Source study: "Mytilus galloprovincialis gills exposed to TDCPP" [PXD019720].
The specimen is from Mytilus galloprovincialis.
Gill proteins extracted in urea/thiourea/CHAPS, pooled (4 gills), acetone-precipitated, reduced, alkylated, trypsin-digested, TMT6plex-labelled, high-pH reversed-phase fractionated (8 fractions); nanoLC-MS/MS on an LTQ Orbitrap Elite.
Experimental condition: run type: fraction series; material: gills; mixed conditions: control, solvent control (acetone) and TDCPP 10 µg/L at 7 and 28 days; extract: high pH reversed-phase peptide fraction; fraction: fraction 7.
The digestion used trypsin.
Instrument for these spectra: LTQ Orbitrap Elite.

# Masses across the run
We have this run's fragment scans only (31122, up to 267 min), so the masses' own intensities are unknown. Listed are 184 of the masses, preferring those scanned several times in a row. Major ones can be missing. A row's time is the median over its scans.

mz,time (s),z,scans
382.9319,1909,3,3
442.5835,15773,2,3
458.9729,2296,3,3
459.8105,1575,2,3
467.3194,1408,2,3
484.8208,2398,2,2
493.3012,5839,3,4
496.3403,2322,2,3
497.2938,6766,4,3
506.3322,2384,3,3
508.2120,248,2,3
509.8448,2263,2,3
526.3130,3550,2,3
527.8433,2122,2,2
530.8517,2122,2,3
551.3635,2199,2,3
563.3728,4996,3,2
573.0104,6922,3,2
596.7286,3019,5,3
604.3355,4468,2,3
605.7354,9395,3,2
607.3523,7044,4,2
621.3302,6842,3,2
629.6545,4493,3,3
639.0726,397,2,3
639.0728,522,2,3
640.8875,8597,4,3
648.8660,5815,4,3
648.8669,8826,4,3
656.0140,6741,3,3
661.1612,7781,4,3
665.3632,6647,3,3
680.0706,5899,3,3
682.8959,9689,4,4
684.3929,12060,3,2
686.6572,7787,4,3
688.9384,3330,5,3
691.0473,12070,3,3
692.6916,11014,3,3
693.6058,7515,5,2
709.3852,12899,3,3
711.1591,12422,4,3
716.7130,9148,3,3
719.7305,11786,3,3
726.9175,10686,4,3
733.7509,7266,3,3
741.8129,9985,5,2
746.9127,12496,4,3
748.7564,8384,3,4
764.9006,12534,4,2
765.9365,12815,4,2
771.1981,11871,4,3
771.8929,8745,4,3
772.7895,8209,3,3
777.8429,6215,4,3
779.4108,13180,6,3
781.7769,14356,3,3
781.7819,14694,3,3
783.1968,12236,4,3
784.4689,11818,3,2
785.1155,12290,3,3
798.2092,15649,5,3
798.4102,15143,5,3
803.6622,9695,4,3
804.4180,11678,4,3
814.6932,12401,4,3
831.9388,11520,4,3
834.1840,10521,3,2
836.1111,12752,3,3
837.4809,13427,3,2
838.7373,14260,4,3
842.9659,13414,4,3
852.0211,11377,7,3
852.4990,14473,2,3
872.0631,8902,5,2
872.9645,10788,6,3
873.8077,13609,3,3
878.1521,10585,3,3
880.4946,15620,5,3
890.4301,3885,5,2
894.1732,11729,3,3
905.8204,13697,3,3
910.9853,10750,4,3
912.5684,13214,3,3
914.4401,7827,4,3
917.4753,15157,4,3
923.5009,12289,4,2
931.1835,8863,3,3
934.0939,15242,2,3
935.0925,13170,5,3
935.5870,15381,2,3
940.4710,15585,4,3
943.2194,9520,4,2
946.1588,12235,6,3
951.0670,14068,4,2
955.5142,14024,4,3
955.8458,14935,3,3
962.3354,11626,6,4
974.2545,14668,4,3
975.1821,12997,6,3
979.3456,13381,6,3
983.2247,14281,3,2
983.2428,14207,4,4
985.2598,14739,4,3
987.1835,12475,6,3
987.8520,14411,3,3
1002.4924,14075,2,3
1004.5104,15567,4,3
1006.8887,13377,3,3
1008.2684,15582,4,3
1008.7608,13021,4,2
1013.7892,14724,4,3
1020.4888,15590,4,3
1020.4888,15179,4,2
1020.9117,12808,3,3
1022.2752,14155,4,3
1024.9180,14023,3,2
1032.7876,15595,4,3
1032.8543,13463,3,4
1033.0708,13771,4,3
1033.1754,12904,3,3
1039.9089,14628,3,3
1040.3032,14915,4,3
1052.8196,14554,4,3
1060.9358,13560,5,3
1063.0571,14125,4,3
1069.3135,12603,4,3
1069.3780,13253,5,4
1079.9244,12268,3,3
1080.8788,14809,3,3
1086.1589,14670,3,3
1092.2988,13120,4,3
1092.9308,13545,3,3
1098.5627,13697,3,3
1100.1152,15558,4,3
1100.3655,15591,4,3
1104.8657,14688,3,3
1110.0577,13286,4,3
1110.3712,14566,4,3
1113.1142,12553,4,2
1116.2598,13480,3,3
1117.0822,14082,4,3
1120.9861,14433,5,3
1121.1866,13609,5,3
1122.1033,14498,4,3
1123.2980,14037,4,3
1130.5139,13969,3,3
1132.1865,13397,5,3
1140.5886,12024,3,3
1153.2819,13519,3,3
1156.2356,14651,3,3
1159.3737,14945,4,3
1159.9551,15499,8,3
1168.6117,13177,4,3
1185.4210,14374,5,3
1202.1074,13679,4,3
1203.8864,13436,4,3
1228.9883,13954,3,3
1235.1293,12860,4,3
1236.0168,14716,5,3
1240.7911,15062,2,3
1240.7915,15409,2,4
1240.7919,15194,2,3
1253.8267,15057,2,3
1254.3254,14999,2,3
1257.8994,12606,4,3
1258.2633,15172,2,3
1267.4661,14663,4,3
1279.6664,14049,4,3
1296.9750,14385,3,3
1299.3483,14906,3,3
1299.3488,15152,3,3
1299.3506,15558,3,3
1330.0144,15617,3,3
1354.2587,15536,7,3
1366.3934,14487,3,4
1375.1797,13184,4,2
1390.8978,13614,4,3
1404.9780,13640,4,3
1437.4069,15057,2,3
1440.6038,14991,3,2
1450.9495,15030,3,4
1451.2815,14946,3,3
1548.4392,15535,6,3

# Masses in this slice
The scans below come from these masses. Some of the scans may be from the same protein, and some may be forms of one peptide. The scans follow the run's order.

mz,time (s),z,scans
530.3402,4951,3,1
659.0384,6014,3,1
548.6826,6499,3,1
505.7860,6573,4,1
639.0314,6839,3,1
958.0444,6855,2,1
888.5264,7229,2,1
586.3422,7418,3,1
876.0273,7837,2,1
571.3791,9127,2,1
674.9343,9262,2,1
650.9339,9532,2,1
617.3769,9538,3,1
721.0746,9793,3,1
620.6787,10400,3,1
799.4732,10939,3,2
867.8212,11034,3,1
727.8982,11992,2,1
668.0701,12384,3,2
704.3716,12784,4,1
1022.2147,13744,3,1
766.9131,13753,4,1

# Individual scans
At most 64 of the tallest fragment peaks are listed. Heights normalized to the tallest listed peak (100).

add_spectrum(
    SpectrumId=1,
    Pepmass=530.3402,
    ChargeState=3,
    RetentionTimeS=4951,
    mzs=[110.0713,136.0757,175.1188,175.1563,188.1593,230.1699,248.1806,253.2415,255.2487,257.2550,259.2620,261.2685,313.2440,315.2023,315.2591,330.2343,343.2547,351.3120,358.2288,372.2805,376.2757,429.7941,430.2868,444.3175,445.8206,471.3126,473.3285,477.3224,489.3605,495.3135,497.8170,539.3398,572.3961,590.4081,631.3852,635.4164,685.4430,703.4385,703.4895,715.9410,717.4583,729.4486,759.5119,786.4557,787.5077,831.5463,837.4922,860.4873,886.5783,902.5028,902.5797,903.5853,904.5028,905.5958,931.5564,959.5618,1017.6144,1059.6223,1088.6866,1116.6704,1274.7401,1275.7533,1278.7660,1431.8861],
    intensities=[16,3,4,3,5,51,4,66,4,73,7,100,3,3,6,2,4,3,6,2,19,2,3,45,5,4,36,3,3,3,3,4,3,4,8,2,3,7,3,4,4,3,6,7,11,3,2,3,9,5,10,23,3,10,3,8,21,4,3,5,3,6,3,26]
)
Peptide: (tmt)-AK(tmt)EVMVPK(tmt), 99%
Explained peaks:
- y1, 376.2757
- y2, 473.3285
- y3, 572.3961
- y4, 703.4385
- y6, 931.5564
- b3, 787.5077
- b4, 886.5783
- b5, 1017.6144
- a3, 759.5119
- intact tag, 230.1699

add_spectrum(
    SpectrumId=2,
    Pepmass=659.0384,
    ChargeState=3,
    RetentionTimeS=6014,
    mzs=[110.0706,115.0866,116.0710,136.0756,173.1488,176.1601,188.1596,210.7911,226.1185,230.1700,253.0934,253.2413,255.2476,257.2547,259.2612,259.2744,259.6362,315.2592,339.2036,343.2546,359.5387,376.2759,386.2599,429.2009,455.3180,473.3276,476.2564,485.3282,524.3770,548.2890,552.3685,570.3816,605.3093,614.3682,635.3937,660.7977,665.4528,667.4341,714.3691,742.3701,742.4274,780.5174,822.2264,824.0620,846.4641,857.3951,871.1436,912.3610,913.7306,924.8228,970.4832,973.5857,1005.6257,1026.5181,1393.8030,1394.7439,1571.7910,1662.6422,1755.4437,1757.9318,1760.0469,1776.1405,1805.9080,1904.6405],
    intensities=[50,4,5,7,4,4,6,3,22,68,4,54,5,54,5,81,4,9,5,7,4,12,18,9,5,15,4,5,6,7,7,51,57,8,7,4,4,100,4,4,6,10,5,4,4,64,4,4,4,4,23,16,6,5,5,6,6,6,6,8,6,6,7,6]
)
Peptide: (tmt)-SSGSGHDLPQLPPK(tmt)P, 99%
Explained peaks:
- y1, 116.0710
- y2, 473.3276
- y3, 570.3816
- y4, 667.4341
- y5, 780.5174
- y7, 1005.6257
- b4, 548.2890
- b5, 605.3093
- b6, 742.3701
- b7, 857.3951
- b7++, 429.2009
- b8, 970.4832
- y2-H2O, 455.3180
- y3-H2O, 552.3685
- a6, 714.3691
- internal PQ, 226.1185
- internal HD, 253.0934
- internal LPQ, 339.2036
- internal LPPK(tmt), 665.4528
- immonium H, 110.0706
- intact tag, 230.1700

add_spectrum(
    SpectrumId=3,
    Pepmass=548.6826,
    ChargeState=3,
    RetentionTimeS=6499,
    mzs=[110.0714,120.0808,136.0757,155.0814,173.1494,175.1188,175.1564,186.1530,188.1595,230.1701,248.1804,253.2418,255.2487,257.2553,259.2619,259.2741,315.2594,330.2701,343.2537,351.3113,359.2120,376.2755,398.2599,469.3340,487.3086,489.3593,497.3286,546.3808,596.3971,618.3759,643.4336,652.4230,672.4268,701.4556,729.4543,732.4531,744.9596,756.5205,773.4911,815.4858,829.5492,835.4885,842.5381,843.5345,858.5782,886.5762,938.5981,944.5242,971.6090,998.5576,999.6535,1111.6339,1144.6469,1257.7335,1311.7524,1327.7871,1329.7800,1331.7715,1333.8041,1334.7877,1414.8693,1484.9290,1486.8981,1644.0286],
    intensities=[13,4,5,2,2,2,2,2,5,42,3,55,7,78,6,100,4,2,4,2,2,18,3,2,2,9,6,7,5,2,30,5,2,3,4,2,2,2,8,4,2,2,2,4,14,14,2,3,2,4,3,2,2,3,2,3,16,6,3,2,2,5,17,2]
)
Peptide: (tmt)-LK(tmt)EYYLK(tmt), 90%
Explained peaks:
- y1, 376.2755
- y2, 489.3593
- y3, 652.4230
- y4, 815.4858
- y5, 944.5242
- b1, 343.2537
- b3, 829.5492
- a1, 315.2594
- parent, 1644.0286
- immonium Y, 136.0757
- intact tag, 230.1701
Apparently also in the isolation window: (tmt)-EK(tmt)GIIPGIK(tmt), charge 3, m/z 548.03; its peaks: y3 546.3808, y4 643.4336, y5 756.5205, b3 773.4911, b4 886.5762, b5 999.6535

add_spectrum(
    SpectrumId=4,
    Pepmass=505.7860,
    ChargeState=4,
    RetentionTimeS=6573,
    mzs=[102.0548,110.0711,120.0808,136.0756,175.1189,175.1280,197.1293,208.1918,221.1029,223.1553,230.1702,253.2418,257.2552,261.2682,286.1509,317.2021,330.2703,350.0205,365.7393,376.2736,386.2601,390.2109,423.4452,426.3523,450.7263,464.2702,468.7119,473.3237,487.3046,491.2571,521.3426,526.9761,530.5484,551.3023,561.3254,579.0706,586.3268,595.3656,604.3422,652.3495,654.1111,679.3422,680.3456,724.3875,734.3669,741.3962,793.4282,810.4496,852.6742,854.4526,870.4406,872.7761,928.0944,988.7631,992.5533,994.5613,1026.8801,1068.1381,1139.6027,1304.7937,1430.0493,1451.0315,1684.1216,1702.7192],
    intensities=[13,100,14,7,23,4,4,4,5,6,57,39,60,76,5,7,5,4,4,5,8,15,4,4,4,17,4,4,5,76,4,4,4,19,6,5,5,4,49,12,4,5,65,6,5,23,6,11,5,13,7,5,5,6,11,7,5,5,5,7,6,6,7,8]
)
Peptide: (tmt)-SFSEIK(tmt)EHLTSQR, 99%
Explained peaks:
- y1, 175.1189
- y3, 390.2109
- y4, 491.2571
- y5, 604.3422
- y6, 741.3962
- y7, 870.4406
- b1, 317.2021
- b2, 464.2702
- b3, 551.3023
- b4, 680.3456
- b5, 793.4282
- y2-NH3, 286.1509
- y5-H2O, 586.3268
- a4, 652.3495
- internal K(tmt)E, 487.3046
- immonium E, 102.0548
- immonium H, 110.0711
- immonium F, 120.0808
- intact tag, 230.1702

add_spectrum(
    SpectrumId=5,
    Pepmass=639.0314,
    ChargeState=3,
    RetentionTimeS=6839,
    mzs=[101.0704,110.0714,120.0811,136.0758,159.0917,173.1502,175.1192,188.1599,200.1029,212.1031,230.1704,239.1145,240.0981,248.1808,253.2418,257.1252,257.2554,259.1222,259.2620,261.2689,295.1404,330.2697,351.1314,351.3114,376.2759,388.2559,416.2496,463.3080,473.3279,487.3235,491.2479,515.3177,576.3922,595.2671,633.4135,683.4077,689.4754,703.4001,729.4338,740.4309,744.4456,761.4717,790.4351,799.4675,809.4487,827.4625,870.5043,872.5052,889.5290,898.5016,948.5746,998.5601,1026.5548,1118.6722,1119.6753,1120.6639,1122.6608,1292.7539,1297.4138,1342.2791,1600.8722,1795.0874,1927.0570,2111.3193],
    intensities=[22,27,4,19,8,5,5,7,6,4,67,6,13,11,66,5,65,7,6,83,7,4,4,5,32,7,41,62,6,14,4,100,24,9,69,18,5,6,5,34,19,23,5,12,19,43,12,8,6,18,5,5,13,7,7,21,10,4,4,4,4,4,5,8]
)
Peptide: (tmt)-WVPAGSAQQQGLSK(tmt), 99%
Explained peaks:
- y1, 376.2759
- y2, 463.3080
- y3, 576.3922
- y4, 633.4135
- y5, 761.4717
- y6, 889.5290
- b1, 416.2496
- b2, 515.3177
- b4, 683.4077
- b5, 740.4309
- b6, 827.4625
- b7, 898.5016
- b8, 1026.5548
- y5-NH3, 744.4456
- y6-NH3, 872.5052
- b6-H2O, 809.4487
- a1, 388.2559
- a2, 487.3235
- a6, 799.4675
- a7, 870.5043
- a8, 998.5601
- internal AQ, 200.1029
- internal QQ, 257.1252
- immonium Q, 101.0704
- immonium W, 159.0917
- intact tag, 230.1704

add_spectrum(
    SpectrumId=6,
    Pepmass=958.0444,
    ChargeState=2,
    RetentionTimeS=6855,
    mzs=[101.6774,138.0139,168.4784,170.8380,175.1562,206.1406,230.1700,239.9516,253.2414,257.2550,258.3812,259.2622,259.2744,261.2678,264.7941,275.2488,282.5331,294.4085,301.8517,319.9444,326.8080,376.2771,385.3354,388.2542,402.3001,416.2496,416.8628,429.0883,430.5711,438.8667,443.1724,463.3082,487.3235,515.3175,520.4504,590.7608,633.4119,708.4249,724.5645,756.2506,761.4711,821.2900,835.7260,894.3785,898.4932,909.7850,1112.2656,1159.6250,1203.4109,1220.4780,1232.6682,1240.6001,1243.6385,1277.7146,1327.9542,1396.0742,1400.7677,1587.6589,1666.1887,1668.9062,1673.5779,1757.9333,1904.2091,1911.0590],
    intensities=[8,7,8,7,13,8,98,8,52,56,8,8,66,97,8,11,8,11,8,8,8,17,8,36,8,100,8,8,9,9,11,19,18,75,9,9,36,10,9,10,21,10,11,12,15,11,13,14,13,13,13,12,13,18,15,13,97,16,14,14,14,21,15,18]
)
The same neutral mass as scan 5, in a different charge state and at about the same time. Shared peaks include that scan's b1, b2, b7, y1, y2, y4 and y5.
Peptide: (tmt)-WVPAGSAQQQGLSK(tmt), 99%
Explained peaks:
- y1, 376.2771
- y2, 463.3082
- y4, 633.4119
- y5, 761.4711
- y10, 1232.6682
- y12, 1400.7677
- b1, 416.2496
- b2, 515.3175
- b7, 898.4932
- a1, 388.2542
- a2, 487.3235
- intact tag, 230.1700

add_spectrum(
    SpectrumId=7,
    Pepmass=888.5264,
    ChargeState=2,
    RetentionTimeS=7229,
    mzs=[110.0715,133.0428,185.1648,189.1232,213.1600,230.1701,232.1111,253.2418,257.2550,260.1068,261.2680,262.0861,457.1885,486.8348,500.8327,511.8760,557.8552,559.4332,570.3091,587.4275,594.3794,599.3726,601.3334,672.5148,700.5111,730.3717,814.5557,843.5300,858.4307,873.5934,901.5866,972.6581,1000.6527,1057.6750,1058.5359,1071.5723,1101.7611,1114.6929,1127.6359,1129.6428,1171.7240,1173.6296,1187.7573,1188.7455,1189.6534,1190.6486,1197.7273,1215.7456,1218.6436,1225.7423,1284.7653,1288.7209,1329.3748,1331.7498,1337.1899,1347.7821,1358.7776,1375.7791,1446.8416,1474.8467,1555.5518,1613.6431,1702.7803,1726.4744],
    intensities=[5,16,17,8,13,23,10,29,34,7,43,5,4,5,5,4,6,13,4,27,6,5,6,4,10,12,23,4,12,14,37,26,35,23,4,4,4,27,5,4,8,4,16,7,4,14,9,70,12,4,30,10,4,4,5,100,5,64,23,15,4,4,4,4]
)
Peptide: (tmt)-K(tmt)INSVGGTC(cam)VLVA, 99%
Explained peaks:
- y2, 189.1232
- b1, 587.4275
- b2, 700.5111
- b3, 814.5557
- b4, 901.5866
- b5, 1000.6527
- b6, 1057.6750
- b7, 1114.6929
- b7++, 557.8552
- b8, 1215.7456
- b9, 1375.7791
- b10, 1474.8467
- y11-H2O, 1058.5359
- b8-H2O, 1197.7273
- b8-H2O++, 599.3726
- a1, 559.4332
- a2, 672.5148
- a4, 873.5934
- a5, 972.6581
- a8, 1187.7573
- a9, 1347.7821
- a10, 1446.8416
- immonium C(cam), 133.0428
- intact tag, 230.1701

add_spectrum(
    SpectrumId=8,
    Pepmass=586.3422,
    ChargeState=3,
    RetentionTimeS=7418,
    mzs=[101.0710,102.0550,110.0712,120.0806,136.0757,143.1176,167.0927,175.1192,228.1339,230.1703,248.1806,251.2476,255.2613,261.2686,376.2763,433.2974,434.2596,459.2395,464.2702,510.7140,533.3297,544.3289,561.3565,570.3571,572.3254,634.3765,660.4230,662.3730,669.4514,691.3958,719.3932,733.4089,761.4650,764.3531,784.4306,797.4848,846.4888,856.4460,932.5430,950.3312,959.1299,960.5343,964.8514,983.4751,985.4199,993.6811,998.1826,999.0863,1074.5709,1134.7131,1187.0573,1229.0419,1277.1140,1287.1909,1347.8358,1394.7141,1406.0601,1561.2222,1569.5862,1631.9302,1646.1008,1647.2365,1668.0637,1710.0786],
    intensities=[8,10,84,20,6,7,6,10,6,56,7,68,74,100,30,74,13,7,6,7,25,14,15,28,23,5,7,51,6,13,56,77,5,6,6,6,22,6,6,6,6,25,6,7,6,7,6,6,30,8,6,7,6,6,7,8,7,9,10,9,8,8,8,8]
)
Peptide: (tmt)-GFVEALNNLHGK(tmt), 99%
Explained peaks:
- y1, 376.2763
- y2, 433.2974
- y3, 570.3571
- y5, 797.4848
- b2, 434.2596
- b3, 533.3297
- b4, 662.3730
- b5, 733.4089
- b6, 846.4888
- b7, 960.5343
- b8, 1074.5709
- a4, 634.3765
- a7, 932.5430
- internal LN, 228.1339
- immonium E, 102.0550
- immonium H, 110.0712
- immonium F, 120.0806
- intact tag, 230.1703

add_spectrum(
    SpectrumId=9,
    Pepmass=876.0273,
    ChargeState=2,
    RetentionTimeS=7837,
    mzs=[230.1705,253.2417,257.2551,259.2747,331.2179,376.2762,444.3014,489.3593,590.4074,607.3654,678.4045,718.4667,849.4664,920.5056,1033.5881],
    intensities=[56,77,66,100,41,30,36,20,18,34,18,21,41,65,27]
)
Peptide: (tmt)-TIYAGNAIQTLK(tmt), 99%
Explained peaks:
- y1, 376.2762
- y2, 489.3593
- y3, 590.4074
- y4, 718.4667
- b1, 331.2179
- b2, 444.3014
- b3, 607.3654
- b4, 678.4045
- b6, 849.4664
- b7, 920.5056
- b8, 1033.5881
- intact tag, 230.1705

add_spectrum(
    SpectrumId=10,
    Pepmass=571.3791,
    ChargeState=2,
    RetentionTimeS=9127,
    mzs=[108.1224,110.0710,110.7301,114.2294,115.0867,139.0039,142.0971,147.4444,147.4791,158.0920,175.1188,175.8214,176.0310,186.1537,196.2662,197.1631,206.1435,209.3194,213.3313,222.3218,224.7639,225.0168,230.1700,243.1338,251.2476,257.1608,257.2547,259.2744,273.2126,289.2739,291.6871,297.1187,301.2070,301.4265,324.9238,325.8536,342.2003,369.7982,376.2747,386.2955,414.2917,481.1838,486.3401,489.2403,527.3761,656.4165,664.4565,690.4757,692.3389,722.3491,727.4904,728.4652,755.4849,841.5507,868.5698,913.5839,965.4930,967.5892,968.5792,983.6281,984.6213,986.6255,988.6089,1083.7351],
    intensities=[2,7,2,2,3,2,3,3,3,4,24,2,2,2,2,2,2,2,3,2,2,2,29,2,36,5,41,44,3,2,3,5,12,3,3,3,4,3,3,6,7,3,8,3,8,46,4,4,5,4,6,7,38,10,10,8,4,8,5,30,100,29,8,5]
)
Peptide: (tmt)-ALLEVIVR, 99%
Explained peaks:
- y1, 175.1188
- y4, 486.3401
- y6, 728.4652
- y7, 841.5507
- b1, 301.2070
- b2, 414.2917
- b3, 527.3761
- b4, 656.4165
- b5, 755.4849
- b6, 868.5698
- y1-NH3, 158.0920
- y2-NH3, 257.1608
- a1, 273.2126
- a2, 386.2955
- a5, 727.4904
- internal LEV, 342.2003
- intact tag, 230.1700

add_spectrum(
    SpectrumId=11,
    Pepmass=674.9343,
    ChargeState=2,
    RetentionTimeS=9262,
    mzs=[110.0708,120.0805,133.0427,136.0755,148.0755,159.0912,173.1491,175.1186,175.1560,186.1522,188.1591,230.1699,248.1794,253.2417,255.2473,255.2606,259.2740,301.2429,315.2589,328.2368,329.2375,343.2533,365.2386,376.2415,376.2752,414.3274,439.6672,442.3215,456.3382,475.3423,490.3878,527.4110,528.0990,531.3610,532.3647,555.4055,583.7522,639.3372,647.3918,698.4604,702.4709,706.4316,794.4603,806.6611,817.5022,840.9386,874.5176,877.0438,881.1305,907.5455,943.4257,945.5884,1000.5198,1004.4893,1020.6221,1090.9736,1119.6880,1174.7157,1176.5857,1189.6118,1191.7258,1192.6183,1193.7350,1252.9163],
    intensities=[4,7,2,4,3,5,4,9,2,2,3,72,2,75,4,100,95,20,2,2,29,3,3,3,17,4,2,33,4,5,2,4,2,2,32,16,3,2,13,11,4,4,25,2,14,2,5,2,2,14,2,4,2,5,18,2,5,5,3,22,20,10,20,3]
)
Peptide: (tmt)-VLIFDGVK(tmt), 50%; else (tmt)-VLLFDGVK(tmt), 50%
Mass alone cannot separate the I and L versions.
Explained peaks under the best match:
- y1, 376.2752
- y2, 475.3423
- y3, 532.3647
- y4, 647.3918
- y5, 794.4603
- y6, 907.5455
- y7, 1020.6221
- b1, 329.2375
- b2, 442.3215
- b3, 555.4055
- b4, 702.4709
- b5, 817.5022
- b6, 874.5176
- a1, 301.2429
- a2, 414.3274
- a3, 527.4110
- immonium F, 120.0805
- intact tag, 230.1699

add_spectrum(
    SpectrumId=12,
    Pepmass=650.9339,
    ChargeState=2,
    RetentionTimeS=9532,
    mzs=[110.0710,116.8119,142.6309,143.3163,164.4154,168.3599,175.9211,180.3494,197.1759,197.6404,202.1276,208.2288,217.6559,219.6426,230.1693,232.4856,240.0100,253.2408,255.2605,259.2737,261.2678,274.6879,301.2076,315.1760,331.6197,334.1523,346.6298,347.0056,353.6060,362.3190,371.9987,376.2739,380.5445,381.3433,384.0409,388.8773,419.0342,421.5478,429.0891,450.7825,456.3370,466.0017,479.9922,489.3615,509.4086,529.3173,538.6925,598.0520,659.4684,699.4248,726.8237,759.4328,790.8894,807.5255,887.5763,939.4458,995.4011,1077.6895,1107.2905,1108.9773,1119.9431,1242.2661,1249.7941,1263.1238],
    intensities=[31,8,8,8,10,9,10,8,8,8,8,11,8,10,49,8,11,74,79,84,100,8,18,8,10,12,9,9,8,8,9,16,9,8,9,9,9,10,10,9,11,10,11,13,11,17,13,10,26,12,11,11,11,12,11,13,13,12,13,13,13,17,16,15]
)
Peptide: (tmt)-ALDLGILK(tmt), 90%
Explained peaks:
- y1, 376.2739
- y2, 489.3615
- y4, 659.4684
- y6, 887.5763
- b1, 301.2076
- b3, 529.3173
- b5, 699.4248
- intact tag, 230.1693

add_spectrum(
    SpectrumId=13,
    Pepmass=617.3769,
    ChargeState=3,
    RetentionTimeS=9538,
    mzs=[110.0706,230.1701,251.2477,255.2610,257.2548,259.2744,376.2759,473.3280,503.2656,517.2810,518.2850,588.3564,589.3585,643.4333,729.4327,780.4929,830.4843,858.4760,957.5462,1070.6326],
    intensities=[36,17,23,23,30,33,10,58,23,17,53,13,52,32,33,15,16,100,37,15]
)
Peptide: (tmt)-GSEILEVLHGLPK(tmt), 99%
Explained peaks:
- y1, 376.2759
- y2, 473.3280
- y4, 643.4333
- y5, 780.4929
- b3, 503.2656
- b5, 729.4327
- b6, 858.4760
- b7, 957.5462
- b8, 1070.6326
- a6, 830.4843
- immonium H, 110.0706
- intact tag, 230.1701

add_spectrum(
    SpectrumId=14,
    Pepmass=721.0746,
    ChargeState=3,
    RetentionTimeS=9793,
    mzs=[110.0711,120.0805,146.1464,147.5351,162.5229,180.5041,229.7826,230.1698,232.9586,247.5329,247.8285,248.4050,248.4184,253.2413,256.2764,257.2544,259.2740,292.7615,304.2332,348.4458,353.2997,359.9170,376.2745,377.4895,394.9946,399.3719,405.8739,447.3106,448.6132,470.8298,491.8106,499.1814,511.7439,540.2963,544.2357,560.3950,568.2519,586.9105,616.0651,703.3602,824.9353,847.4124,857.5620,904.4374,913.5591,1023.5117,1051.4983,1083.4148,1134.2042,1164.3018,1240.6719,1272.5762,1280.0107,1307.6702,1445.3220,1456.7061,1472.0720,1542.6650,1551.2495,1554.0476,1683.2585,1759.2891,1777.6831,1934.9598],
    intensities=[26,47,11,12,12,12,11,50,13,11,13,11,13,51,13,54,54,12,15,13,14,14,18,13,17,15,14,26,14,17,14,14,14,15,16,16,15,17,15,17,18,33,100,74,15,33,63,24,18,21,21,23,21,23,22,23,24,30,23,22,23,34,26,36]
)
Peptide: (tmt)-AC(cam)IEGSGFVGPPSILAK(tmt), 99%
Explained peaks:
- y1, 376.2745
- y2, 447.3106
- y3, 560.3950
- y6, 857.5620
- b4, 703.3602
- b6, 847.4124
- b7, 904.4374
- b8, 1051.4983
- a8, 1023.5117
- immonium F, 120.0805
- intact tag, 230.1698

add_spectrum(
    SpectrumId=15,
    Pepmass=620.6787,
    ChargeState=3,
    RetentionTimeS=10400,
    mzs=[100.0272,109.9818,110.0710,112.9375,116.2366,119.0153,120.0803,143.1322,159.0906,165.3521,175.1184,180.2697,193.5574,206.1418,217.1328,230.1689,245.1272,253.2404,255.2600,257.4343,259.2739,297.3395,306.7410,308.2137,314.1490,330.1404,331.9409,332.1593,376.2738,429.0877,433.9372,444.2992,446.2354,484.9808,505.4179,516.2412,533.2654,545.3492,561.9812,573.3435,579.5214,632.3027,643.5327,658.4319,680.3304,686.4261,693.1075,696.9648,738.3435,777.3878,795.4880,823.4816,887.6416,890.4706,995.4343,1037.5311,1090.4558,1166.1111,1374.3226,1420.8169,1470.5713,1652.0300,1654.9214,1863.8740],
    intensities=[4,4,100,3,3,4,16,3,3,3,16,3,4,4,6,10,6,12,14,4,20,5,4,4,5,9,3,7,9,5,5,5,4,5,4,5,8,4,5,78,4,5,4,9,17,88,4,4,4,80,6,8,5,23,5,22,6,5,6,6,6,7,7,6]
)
Peptide: (tmt)-TIEIHFLPFSVGDR, 99%
Explained peaks:
- y1, 175.1184
- y4, 446.2354
- y5, 533.2654
- y6, 680.3304
- y7, 777.3878
- y8, 890.4706
- y9, 1037.5311
- b2, 444.2992
- b3, 573.3435
- b4, 686.4261
- b5, 823.4816
- y3-NH3, 330.1404
- y5-NH3, 516.2412
- y6-NH3++, 332.1593
- a3, 545.3492
- a4, 658.4319
- a5, 795.4880
- internal PF-CO, 217.1328
- internal PF, 245.1272
- immonium H, 110.0710
- immonium F, 120.0803
- intact tag, 230.1689

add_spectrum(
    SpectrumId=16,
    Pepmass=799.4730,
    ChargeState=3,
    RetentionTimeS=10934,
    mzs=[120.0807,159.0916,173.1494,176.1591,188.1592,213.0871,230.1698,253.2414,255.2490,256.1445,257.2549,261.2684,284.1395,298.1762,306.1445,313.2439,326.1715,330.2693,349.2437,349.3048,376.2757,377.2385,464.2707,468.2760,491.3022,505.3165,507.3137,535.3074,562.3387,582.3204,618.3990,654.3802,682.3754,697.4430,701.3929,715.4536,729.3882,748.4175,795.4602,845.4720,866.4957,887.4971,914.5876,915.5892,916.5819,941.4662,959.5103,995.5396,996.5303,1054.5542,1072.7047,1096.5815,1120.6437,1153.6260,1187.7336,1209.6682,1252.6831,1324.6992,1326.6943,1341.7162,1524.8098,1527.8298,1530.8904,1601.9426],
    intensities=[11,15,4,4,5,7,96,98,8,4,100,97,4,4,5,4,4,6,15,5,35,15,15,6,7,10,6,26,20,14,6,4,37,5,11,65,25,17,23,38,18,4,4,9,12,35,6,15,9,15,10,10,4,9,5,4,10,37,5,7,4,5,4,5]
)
Peptide: (tmt)-FSAFLAETLDK(tmt)PIEK(tmt), 99%
Explained peaks:
- y1, 376.2757
- y2, 505.3165
- y3, 618.3990
- y4, 715.4536
- y5, 1072.7047
- y6, 1187.7336
- y10, 1601.9426
- b1, 377.2385
- b2, 464.2707
- b3, 535.3074
- b4, 682.3754
- b5, 795.4602
- b6, 866.4957
- b7, 995.5396
- b8, 1096.5815
- b9, 1209.6682
- b10, 1324.6992
- y4-H2O, 697.4430
- a1, 349.2437
- a3, 507.3137
- a4, 654.3802
- internal SAF, 306.1445
- immonium F, 120.0807
- intact tag, 230.1698
Apparently also in the isolation window: (tmt)-THNFPDIVVWNPWADK(tmt), charge 3, m/z 799.76; its peaks: b2 468.2760, y2 491.3022, y3 562.3387, b3 582.3204, b4 729.3882, y4 748.4175, y5 845.4720, b6 941.4662, y6 959.5103, b7 1054.5542, b9 1252.6831

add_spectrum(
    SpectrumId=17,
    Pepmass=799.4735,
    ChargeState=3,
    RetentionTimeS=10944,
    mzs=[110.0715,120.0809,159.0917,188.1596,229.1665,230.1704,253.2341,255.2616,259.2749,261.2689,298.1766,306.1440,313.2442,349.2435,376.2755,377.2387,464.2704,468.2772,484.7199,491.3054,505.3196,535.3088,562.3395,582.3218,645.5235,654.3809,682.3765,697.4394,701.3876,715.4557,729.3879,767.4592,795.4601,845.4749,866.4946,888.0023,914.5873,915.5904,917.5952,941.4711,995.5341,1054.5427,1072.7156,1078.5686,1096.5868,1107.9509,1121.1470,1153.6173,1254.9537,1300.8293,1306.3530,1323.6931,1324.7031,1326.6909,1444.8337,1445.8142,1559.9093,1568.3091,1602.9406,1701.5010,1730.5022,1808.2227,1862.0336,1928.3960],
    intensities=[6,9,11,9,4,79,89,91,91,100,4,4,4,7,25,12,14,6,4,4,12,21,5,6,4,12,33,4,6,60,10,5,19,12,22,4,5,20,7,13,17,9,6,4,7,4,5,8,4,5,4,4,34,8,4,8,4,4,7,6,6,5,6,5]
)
The same precursor as scan 16 and at about the same time. Recurring here: scan 16's b6, b7, b8, b10, y1, y2, y4 and y5.
Peptide: (tmt)-FSAFLAETLDK(tmt)PIEK(tmt), 99%
Explained peaks:
- y1, 376.2755
- y2, 505.3196
- y4, 715.4557
- y5, 1072.7156
- y7, 1300.8293
- b1, 377.2387
- b2, 464.2704
- b3, 535.3088
- b4, 682.3765
- b5, 795.4601
- b6, 866.4946
- b7, 995.5341
- b8, 1096.5868
- b10, 1324.7031
- y4-H2O, 697.4394
- b8-H2O, 1078.5686
- a1, 349.2435
- a4, 654.3809
- internal SAF, 306.1440
- immonium F, 120.0809
- intact tag, 230.1704
Apparently also in the isolation window: (tmt)-THNFPDIVVWNPWADK(tmt), charge 3, m/z 799.76; its peaks: b2 468.2772, y2 491.3054, y3 562.3395, b3 582.3218, b4 729.3879, y5 845.4749, b6 941.4711, b8 1153.6173

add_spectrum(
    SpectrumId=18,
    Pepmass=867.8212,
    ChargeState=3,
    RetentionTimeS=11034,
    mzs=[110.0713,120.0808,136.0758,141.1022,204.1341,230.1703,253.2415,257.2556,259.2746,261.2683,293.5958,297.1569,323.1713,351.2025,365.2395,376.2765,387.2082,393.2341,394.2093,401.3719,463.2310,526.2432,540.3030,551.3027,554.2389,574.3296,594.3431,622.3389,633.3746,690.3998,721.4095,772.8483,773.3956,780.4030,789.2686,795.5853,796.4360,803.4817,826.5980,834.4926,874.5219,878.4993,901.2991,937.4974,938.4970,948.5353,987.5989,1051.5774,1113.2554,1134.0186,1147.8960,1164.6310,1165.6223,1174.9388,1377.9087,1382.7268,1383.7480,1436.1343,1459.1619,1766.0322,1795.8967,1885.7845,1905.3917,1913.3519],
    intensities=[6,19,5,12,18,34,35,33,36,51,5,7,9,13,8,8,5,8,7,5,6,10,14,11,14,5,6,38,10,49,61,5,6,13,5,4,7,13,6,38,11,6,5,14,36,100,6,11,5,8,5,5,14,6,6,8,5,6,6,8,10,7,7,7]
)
Peptide: (tmt)-SFSAVINPPQAC(cam)ILAIGGAEK(tmt), 99%
Explained peaks:
- y1, 376.2765
- y4, 633.3746
- y5, 690.3998
- y6, 803.4817
- y7, 874.5219
- y8, 987.5989
- b3, 551.3027
- b4, 622.3389
- b5, 721.4095
- b6, 834.4926
- b7, 948.5353
- y6-H2O++, 393.2341
- a4, 594.3431
- internal PQA, 297.1569
- internal PPQ, 323.1713
- internal C(cam)IL, 387.2082
- internal PPQA, 394.2093
- internal PPQAC(cam), 554.2389
- immonium F, 120.0808
- intact tag, 230.1703

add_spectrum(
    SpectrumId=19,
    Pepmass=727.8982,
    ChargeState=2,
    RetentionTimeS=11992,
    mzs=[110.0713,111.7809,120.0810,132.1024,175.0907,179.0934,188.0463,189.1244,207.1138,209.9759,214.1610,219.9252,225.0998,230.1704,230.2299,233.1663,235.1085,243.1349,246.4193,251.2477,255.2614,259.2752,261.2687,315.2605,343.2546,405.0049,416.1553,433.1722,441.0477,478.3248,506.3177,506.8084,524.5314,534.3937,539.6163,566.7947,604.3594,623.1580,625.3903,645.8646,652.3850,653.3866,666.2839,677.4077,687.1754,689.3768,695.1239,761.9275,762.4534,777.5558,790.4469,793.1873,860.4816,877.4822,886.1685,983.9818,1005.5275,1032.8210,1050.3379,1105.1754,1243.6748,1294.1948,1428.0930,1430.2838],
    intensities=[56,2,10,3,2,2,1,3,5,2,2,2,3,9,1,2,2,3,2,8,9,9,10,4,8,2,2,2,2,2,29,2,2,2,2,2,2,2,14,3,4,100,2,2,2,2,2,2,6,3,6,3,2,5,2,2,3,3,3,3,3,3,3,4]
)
Peptide: (tmt)-LYFHSFLEGL, 98%
Explained peaks:
- y1, 132.1024
- y2, 189.1244
- b1, 343.2546
- b2, 506.3177
- b3, 653.3866
- b4, 790.4469
- b5, 877.4822
- a1, 315.2605
- a2, 478.3248
- a3, 625.3903
- a4, 762.4534
- internal SF-CO, 207.1138
- internal HS, 225.0998
- internal SF, 235.1085
- internal LE, 243.1349
- immonium H, 110.0713
- immonium F, 120.0810
- intact tag, 230.1704

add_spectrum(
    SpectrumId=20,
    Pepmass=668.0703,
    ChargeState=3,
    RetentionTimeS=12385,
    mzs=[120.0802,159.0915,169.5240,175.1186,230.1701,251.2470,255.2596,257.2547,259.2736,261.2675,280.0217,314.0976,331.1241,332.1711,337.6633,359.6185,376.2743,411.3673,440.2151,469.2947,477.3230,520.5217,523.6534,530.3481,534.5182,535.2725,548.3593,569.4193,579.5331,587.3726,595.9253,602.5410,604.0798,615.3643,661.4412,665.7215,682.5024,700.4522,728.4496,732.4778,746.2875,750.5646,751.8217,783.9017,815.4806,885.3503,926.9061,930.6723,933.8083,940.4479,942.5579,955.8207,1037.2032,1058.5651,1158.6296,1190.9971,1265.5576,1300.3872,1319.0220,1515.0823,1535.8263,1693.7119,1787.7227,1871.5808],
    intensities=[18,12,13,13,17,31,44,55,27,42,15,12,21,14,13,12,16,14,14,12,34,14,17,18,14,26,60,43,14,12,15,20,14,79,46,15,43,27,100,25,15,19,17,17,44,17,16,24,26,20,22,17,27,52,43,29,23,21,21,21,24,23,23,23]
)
Peptide: (tmt)-GLSQISQDVLALATK(tmt), 99%
Explained peaks:
- y1, 376.2743
- y2, 477.3230
- y3, 548.3593
- y4, 661.4412
- y5, 732.4778
- b4, 615.3643
- b5, 728.4496
- b6, 815.4806
- b8, 1058.5651
- y3-H2O, 530.3481
- b3-H2O, 469.2947
- a4, 587.3726
- a5, 700.4522
- internal SQD, 331.1241
- intact tag, 230.1701

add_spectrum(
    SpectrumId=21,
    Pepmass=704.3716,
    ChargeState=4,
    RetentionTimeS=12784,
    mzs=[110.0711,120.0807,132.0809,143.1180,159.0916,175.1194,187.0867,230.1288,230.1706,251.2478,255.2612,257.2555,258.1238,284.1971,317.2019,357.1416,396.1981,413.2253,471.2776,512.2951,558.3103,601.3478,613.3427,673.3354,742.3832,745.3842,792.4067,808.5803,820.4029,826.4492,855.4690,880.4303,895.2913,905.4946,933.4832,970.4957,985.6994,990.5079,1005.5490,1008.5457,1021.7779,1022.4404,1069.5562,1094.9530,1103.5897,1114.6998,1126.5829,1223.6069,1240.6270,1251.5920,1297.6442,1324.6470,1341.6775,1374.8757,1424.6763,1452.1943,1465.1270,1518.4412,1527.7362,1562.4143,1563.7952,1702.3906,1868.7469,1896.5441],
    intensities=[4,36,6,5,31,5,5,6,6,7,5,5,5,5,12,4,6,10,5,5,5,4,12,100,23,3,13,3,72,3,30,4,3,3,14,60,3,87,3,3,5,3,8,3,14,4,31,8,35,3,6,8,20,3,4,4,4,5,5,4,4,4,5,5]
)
Peptide: (tmt)-SPGSDFLGILAWTNGVDLETVHTR, 99%
Explained peaks:
- y1, 175.1194
- y3, 413.2253
- y4, 512.2951
- y5, 613.3427
- y6, 742.3832
- y7, 855.4690
- y8, 970.4957
- y9, 1069.5562
- y10, 1126.5829
- y11, 1240.6270
- y12, 1341.6775
- b1, 317.2019
- b3, 471.2776
- b4, 558.3103
- b5, 673.3354
- b6, 820.4029
- b7, 933.4832
- b8, 990.5079
- b9, 1103.5897
- y3-NH3, 396.1981
- y11-NH3, 1223.6069
- y12-NH3, 1324.6470
- a6, 792.4067
- a7, 905.4946
- internal AW-CO, 230.1288
- internal AW, 258.1238
- internal LGI, 284.1971
- internal PGSD, 357.1416
- immonium H, 110.0711
- immonium F, 120.0807
- immonium W, 159.0916
- intact tag, 230.1706

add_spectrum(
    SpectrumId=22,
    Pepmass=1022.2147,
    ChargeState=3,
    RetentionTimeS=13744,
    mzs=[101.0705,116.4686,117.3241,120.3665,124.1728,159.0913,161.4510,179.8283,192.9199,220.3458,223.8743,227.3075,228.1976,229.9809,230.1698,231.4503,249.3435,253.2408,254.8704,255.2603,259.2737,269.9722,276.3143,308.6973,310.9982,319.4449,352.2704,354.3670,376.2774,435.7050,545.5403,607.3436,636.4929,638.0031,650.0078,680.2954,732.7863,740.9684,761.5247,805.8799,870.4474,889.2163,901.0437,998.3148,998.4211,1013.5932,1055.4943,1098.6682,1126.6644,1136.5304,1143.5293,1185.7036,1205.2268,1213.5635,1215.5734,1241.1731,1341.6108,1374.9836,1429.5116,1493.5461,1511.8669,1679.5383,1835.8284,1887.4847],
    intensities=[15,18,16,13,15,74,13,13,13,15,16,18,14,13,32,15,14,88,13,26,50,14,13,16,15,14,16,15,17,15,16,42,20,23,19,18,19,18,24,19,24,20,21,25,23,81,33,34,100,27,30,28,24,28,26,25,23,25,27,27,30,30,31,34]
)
Peptide: (tmt)-GRDVVSAVIWQAVLQASADDFC(cam)AK(tmt), 90%
Explained peaks:
- y1, 376.2774
- y3, 607.3436
- y7, 1055.4943
- y9, 1213.5635
- y10, 1341.6108
- b8, 1013.5932
- b9, 1126.6644
- b12, 1511.8669
- immonium Q, 101.0705
- immonium W, 159.0913
- intact tag, 230.1698

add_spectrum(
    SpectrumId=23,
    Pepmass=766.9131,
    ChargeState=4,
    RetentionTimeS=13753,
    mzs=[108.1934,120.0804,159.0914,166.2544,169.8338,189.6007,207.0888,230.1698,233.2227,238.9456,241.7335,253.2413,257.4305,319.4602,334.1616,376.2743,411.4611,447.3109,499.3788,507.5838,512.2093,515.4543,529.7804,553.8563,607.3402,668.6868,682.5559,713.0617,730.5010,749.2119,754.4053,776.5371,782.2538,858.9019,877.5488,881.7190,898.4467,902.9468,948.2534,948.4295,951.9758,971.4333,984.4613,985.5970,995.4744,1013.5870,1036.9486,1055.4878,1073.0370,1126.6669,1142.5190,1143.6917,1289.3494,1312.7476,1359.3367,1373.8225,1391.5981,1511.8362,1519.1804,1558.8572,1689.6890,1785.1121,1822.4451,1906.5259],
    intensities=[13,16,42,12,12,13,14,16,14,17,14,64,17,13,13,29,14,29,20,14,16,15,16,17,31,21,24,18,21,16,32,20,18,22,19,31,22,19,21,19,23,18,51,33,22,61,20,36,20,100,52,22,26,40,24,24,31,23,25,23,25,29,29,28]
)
The same neutral mass as scan 22, at another charge and at about the same time. Recurring here: scan 22's b8, b9, b12, y1, y3 and y7.
Peptide: (tmt)-GRDVVSAVIWQAVLQASADDFC(cam)AK(tmt), 90%
Explained peaks:
- y1, 376.2743
- y2, 447.3109
- y3, 607.3402
- y4, 754.4053
- y6, 984.4613
- y7, 1055.4878
- y8, 1142.5190
- b8, 1013.5870
- b9, 1126.6669
- b10, 1312.7476
- b12, 1511.8362
- a8, 985.5970
- immonium F, 120.0804
- immonium W, 159.0914
- intact tag, 230.1698

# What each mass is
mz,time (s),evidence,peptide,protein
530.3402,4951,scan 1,(tmt)-AK(tmt)EVMVPK(tmt),Glutathione S-transferase (A0A8B6E267)
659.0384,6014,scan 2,(tmt)-SSGSGHDLPQLPPK(tmt)P,Uncharacterized protein (A0A3R5Q1G5)
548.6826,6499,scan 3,(tmt)-LK(tmt)EYYLK(tmt),Glutathione S-transferase (A0A8B6E267)
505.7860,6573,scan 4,(tmt)-SFSEIK(tmt)EHLTSQR,Uncharacterized protein (A0A8B6GYD3)
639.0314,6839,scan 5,(tmt)-WVPAGSAQQQGLSK(tmt),Enabled (A0A8B6FUH7)
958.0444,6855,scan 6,(tmt)-WVPAGSAQQQGLSK(tmt),Enabled (A0A8B6FUH7)
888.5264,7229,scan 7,(tmt)-K(tmt)INSVGGTC(cam)VLVA,Large ribosomal subunit protein uL15 (A0A8B6G5G8)
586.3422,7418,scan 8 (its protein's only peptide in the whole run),(tmt)-GFVEALNNLHGK(tmt),Transcription factor AP-1 (A0A0C5PTA6) (rests on one peptide)
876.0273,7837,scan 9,(tmt)-TIYAGNAIQTLK(tmt),Electron transfer flavoprotein subunit alpha (A0A8B6GN87)
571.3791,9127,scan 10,(tmt)-ALLEVIVR,Calponin-homology (CH) domain-containing protein (A0A8B6DES3)
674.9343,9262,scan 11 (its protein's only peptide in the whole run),(tmt)-VLIFDGVK(tmt) (I or L uncertain),COL6A (A0A8B6F470) (rests on one peptide)
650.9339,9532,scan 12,(tmt)-ALDLGILK(tmt),Calponin-homology (CH) domain-containing protein (A0A8B6DES3)
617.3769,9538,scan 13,(tmt)-GSEILEVLHGLPK(tmt),26S proteasome non-ATPase regulatory subunit 6 (A0A8B6GPF1)
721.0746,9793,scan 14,(tmt)-AC(cam)IEGSGFVGPPSILAK(tmt),Calponin-homology (CH) domain-containing protein (A0A8B6DES3)
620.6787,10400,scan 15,(tmt)-TIEIHFLPFSVGDR,Calponin-homology (CH) domain-containing protein (A0A8B6DES3)
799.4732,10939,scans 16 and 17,(tmt)-FSAFLAETLDK(tmt)PIEK(tmt),D-dopachrome decarboxylase (A0A410GSX6)
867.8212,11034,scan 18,(tmt)-SFSAVINPPQAC(cam)ILAIGGAEK(tmt),Acetyltransferase component of pyruvate dehydrogenase complex (A0A8B6D7A5)
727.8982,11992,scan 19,(tmt)-LYFHSFLEGL,Uncharacterized protein (A0A8B6GYD3)
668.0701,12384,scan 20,(tmt)-GLSQISQDVLALATK(tmt),Acetyltransferase component of pyruvate dehydrogenase complex (A0A8B6D7A5)
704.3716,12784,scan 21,(tmt)-SPGSDFLGILAWTNGVDLETVHTR,Uncharacterized protein (A0A3R5Q1G5)
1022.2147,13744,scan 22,(tmt)-GRDVVSAVIWQAVLQASADDFC(cam)AK(tmt),Uncharacterized protein (A0A3R5Q1G5)
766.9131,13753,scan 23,(tmt)-GRDVVSAVIWQAVLQASADDFC(cam)AK(tmt),Uncharacterized protein (A0A3R5Q1G5)

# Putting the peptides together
- Scans 1 and 3: 2 peptides of Glutathione S-transferase (MGAL_10B082469, A0A8B6E267). These scans cover residues 119-126 and 177-183 of its 216 residues.
- Scans 2, 21, 22 and 23: 3 peptides of Uncharacterized protein (AM593_04984, A0A3R5Q1G5). These scans cover residues 20-43, 77-100 and 128-142 of its 175 residues.
- Scans 4 and 19: 2 peptides of Uncharacterized protein (MGAL_10B005902, A0A8B6GYD3). These scans cover residues 938-950 and 988-997 of its 997 residues.
- Scans 10, 12, 14 and 15: 4 peptides of Calponin-homology (CH) domain-containing protein (MGAL_10B049291, A0A8B6DES3). These scans cover residues 1225-1232, 2104-2117, 2375-2391 and 2571-2578 of its 2784 residues.
- Scans 18 and 20: 2 peptides of Acetyltransferase component of pyruvate dehydrogenase complex (MGAL_10B087080, A0A8B6D7A5). These scans cover residues 386-400 and 428-448 of its 501 residues.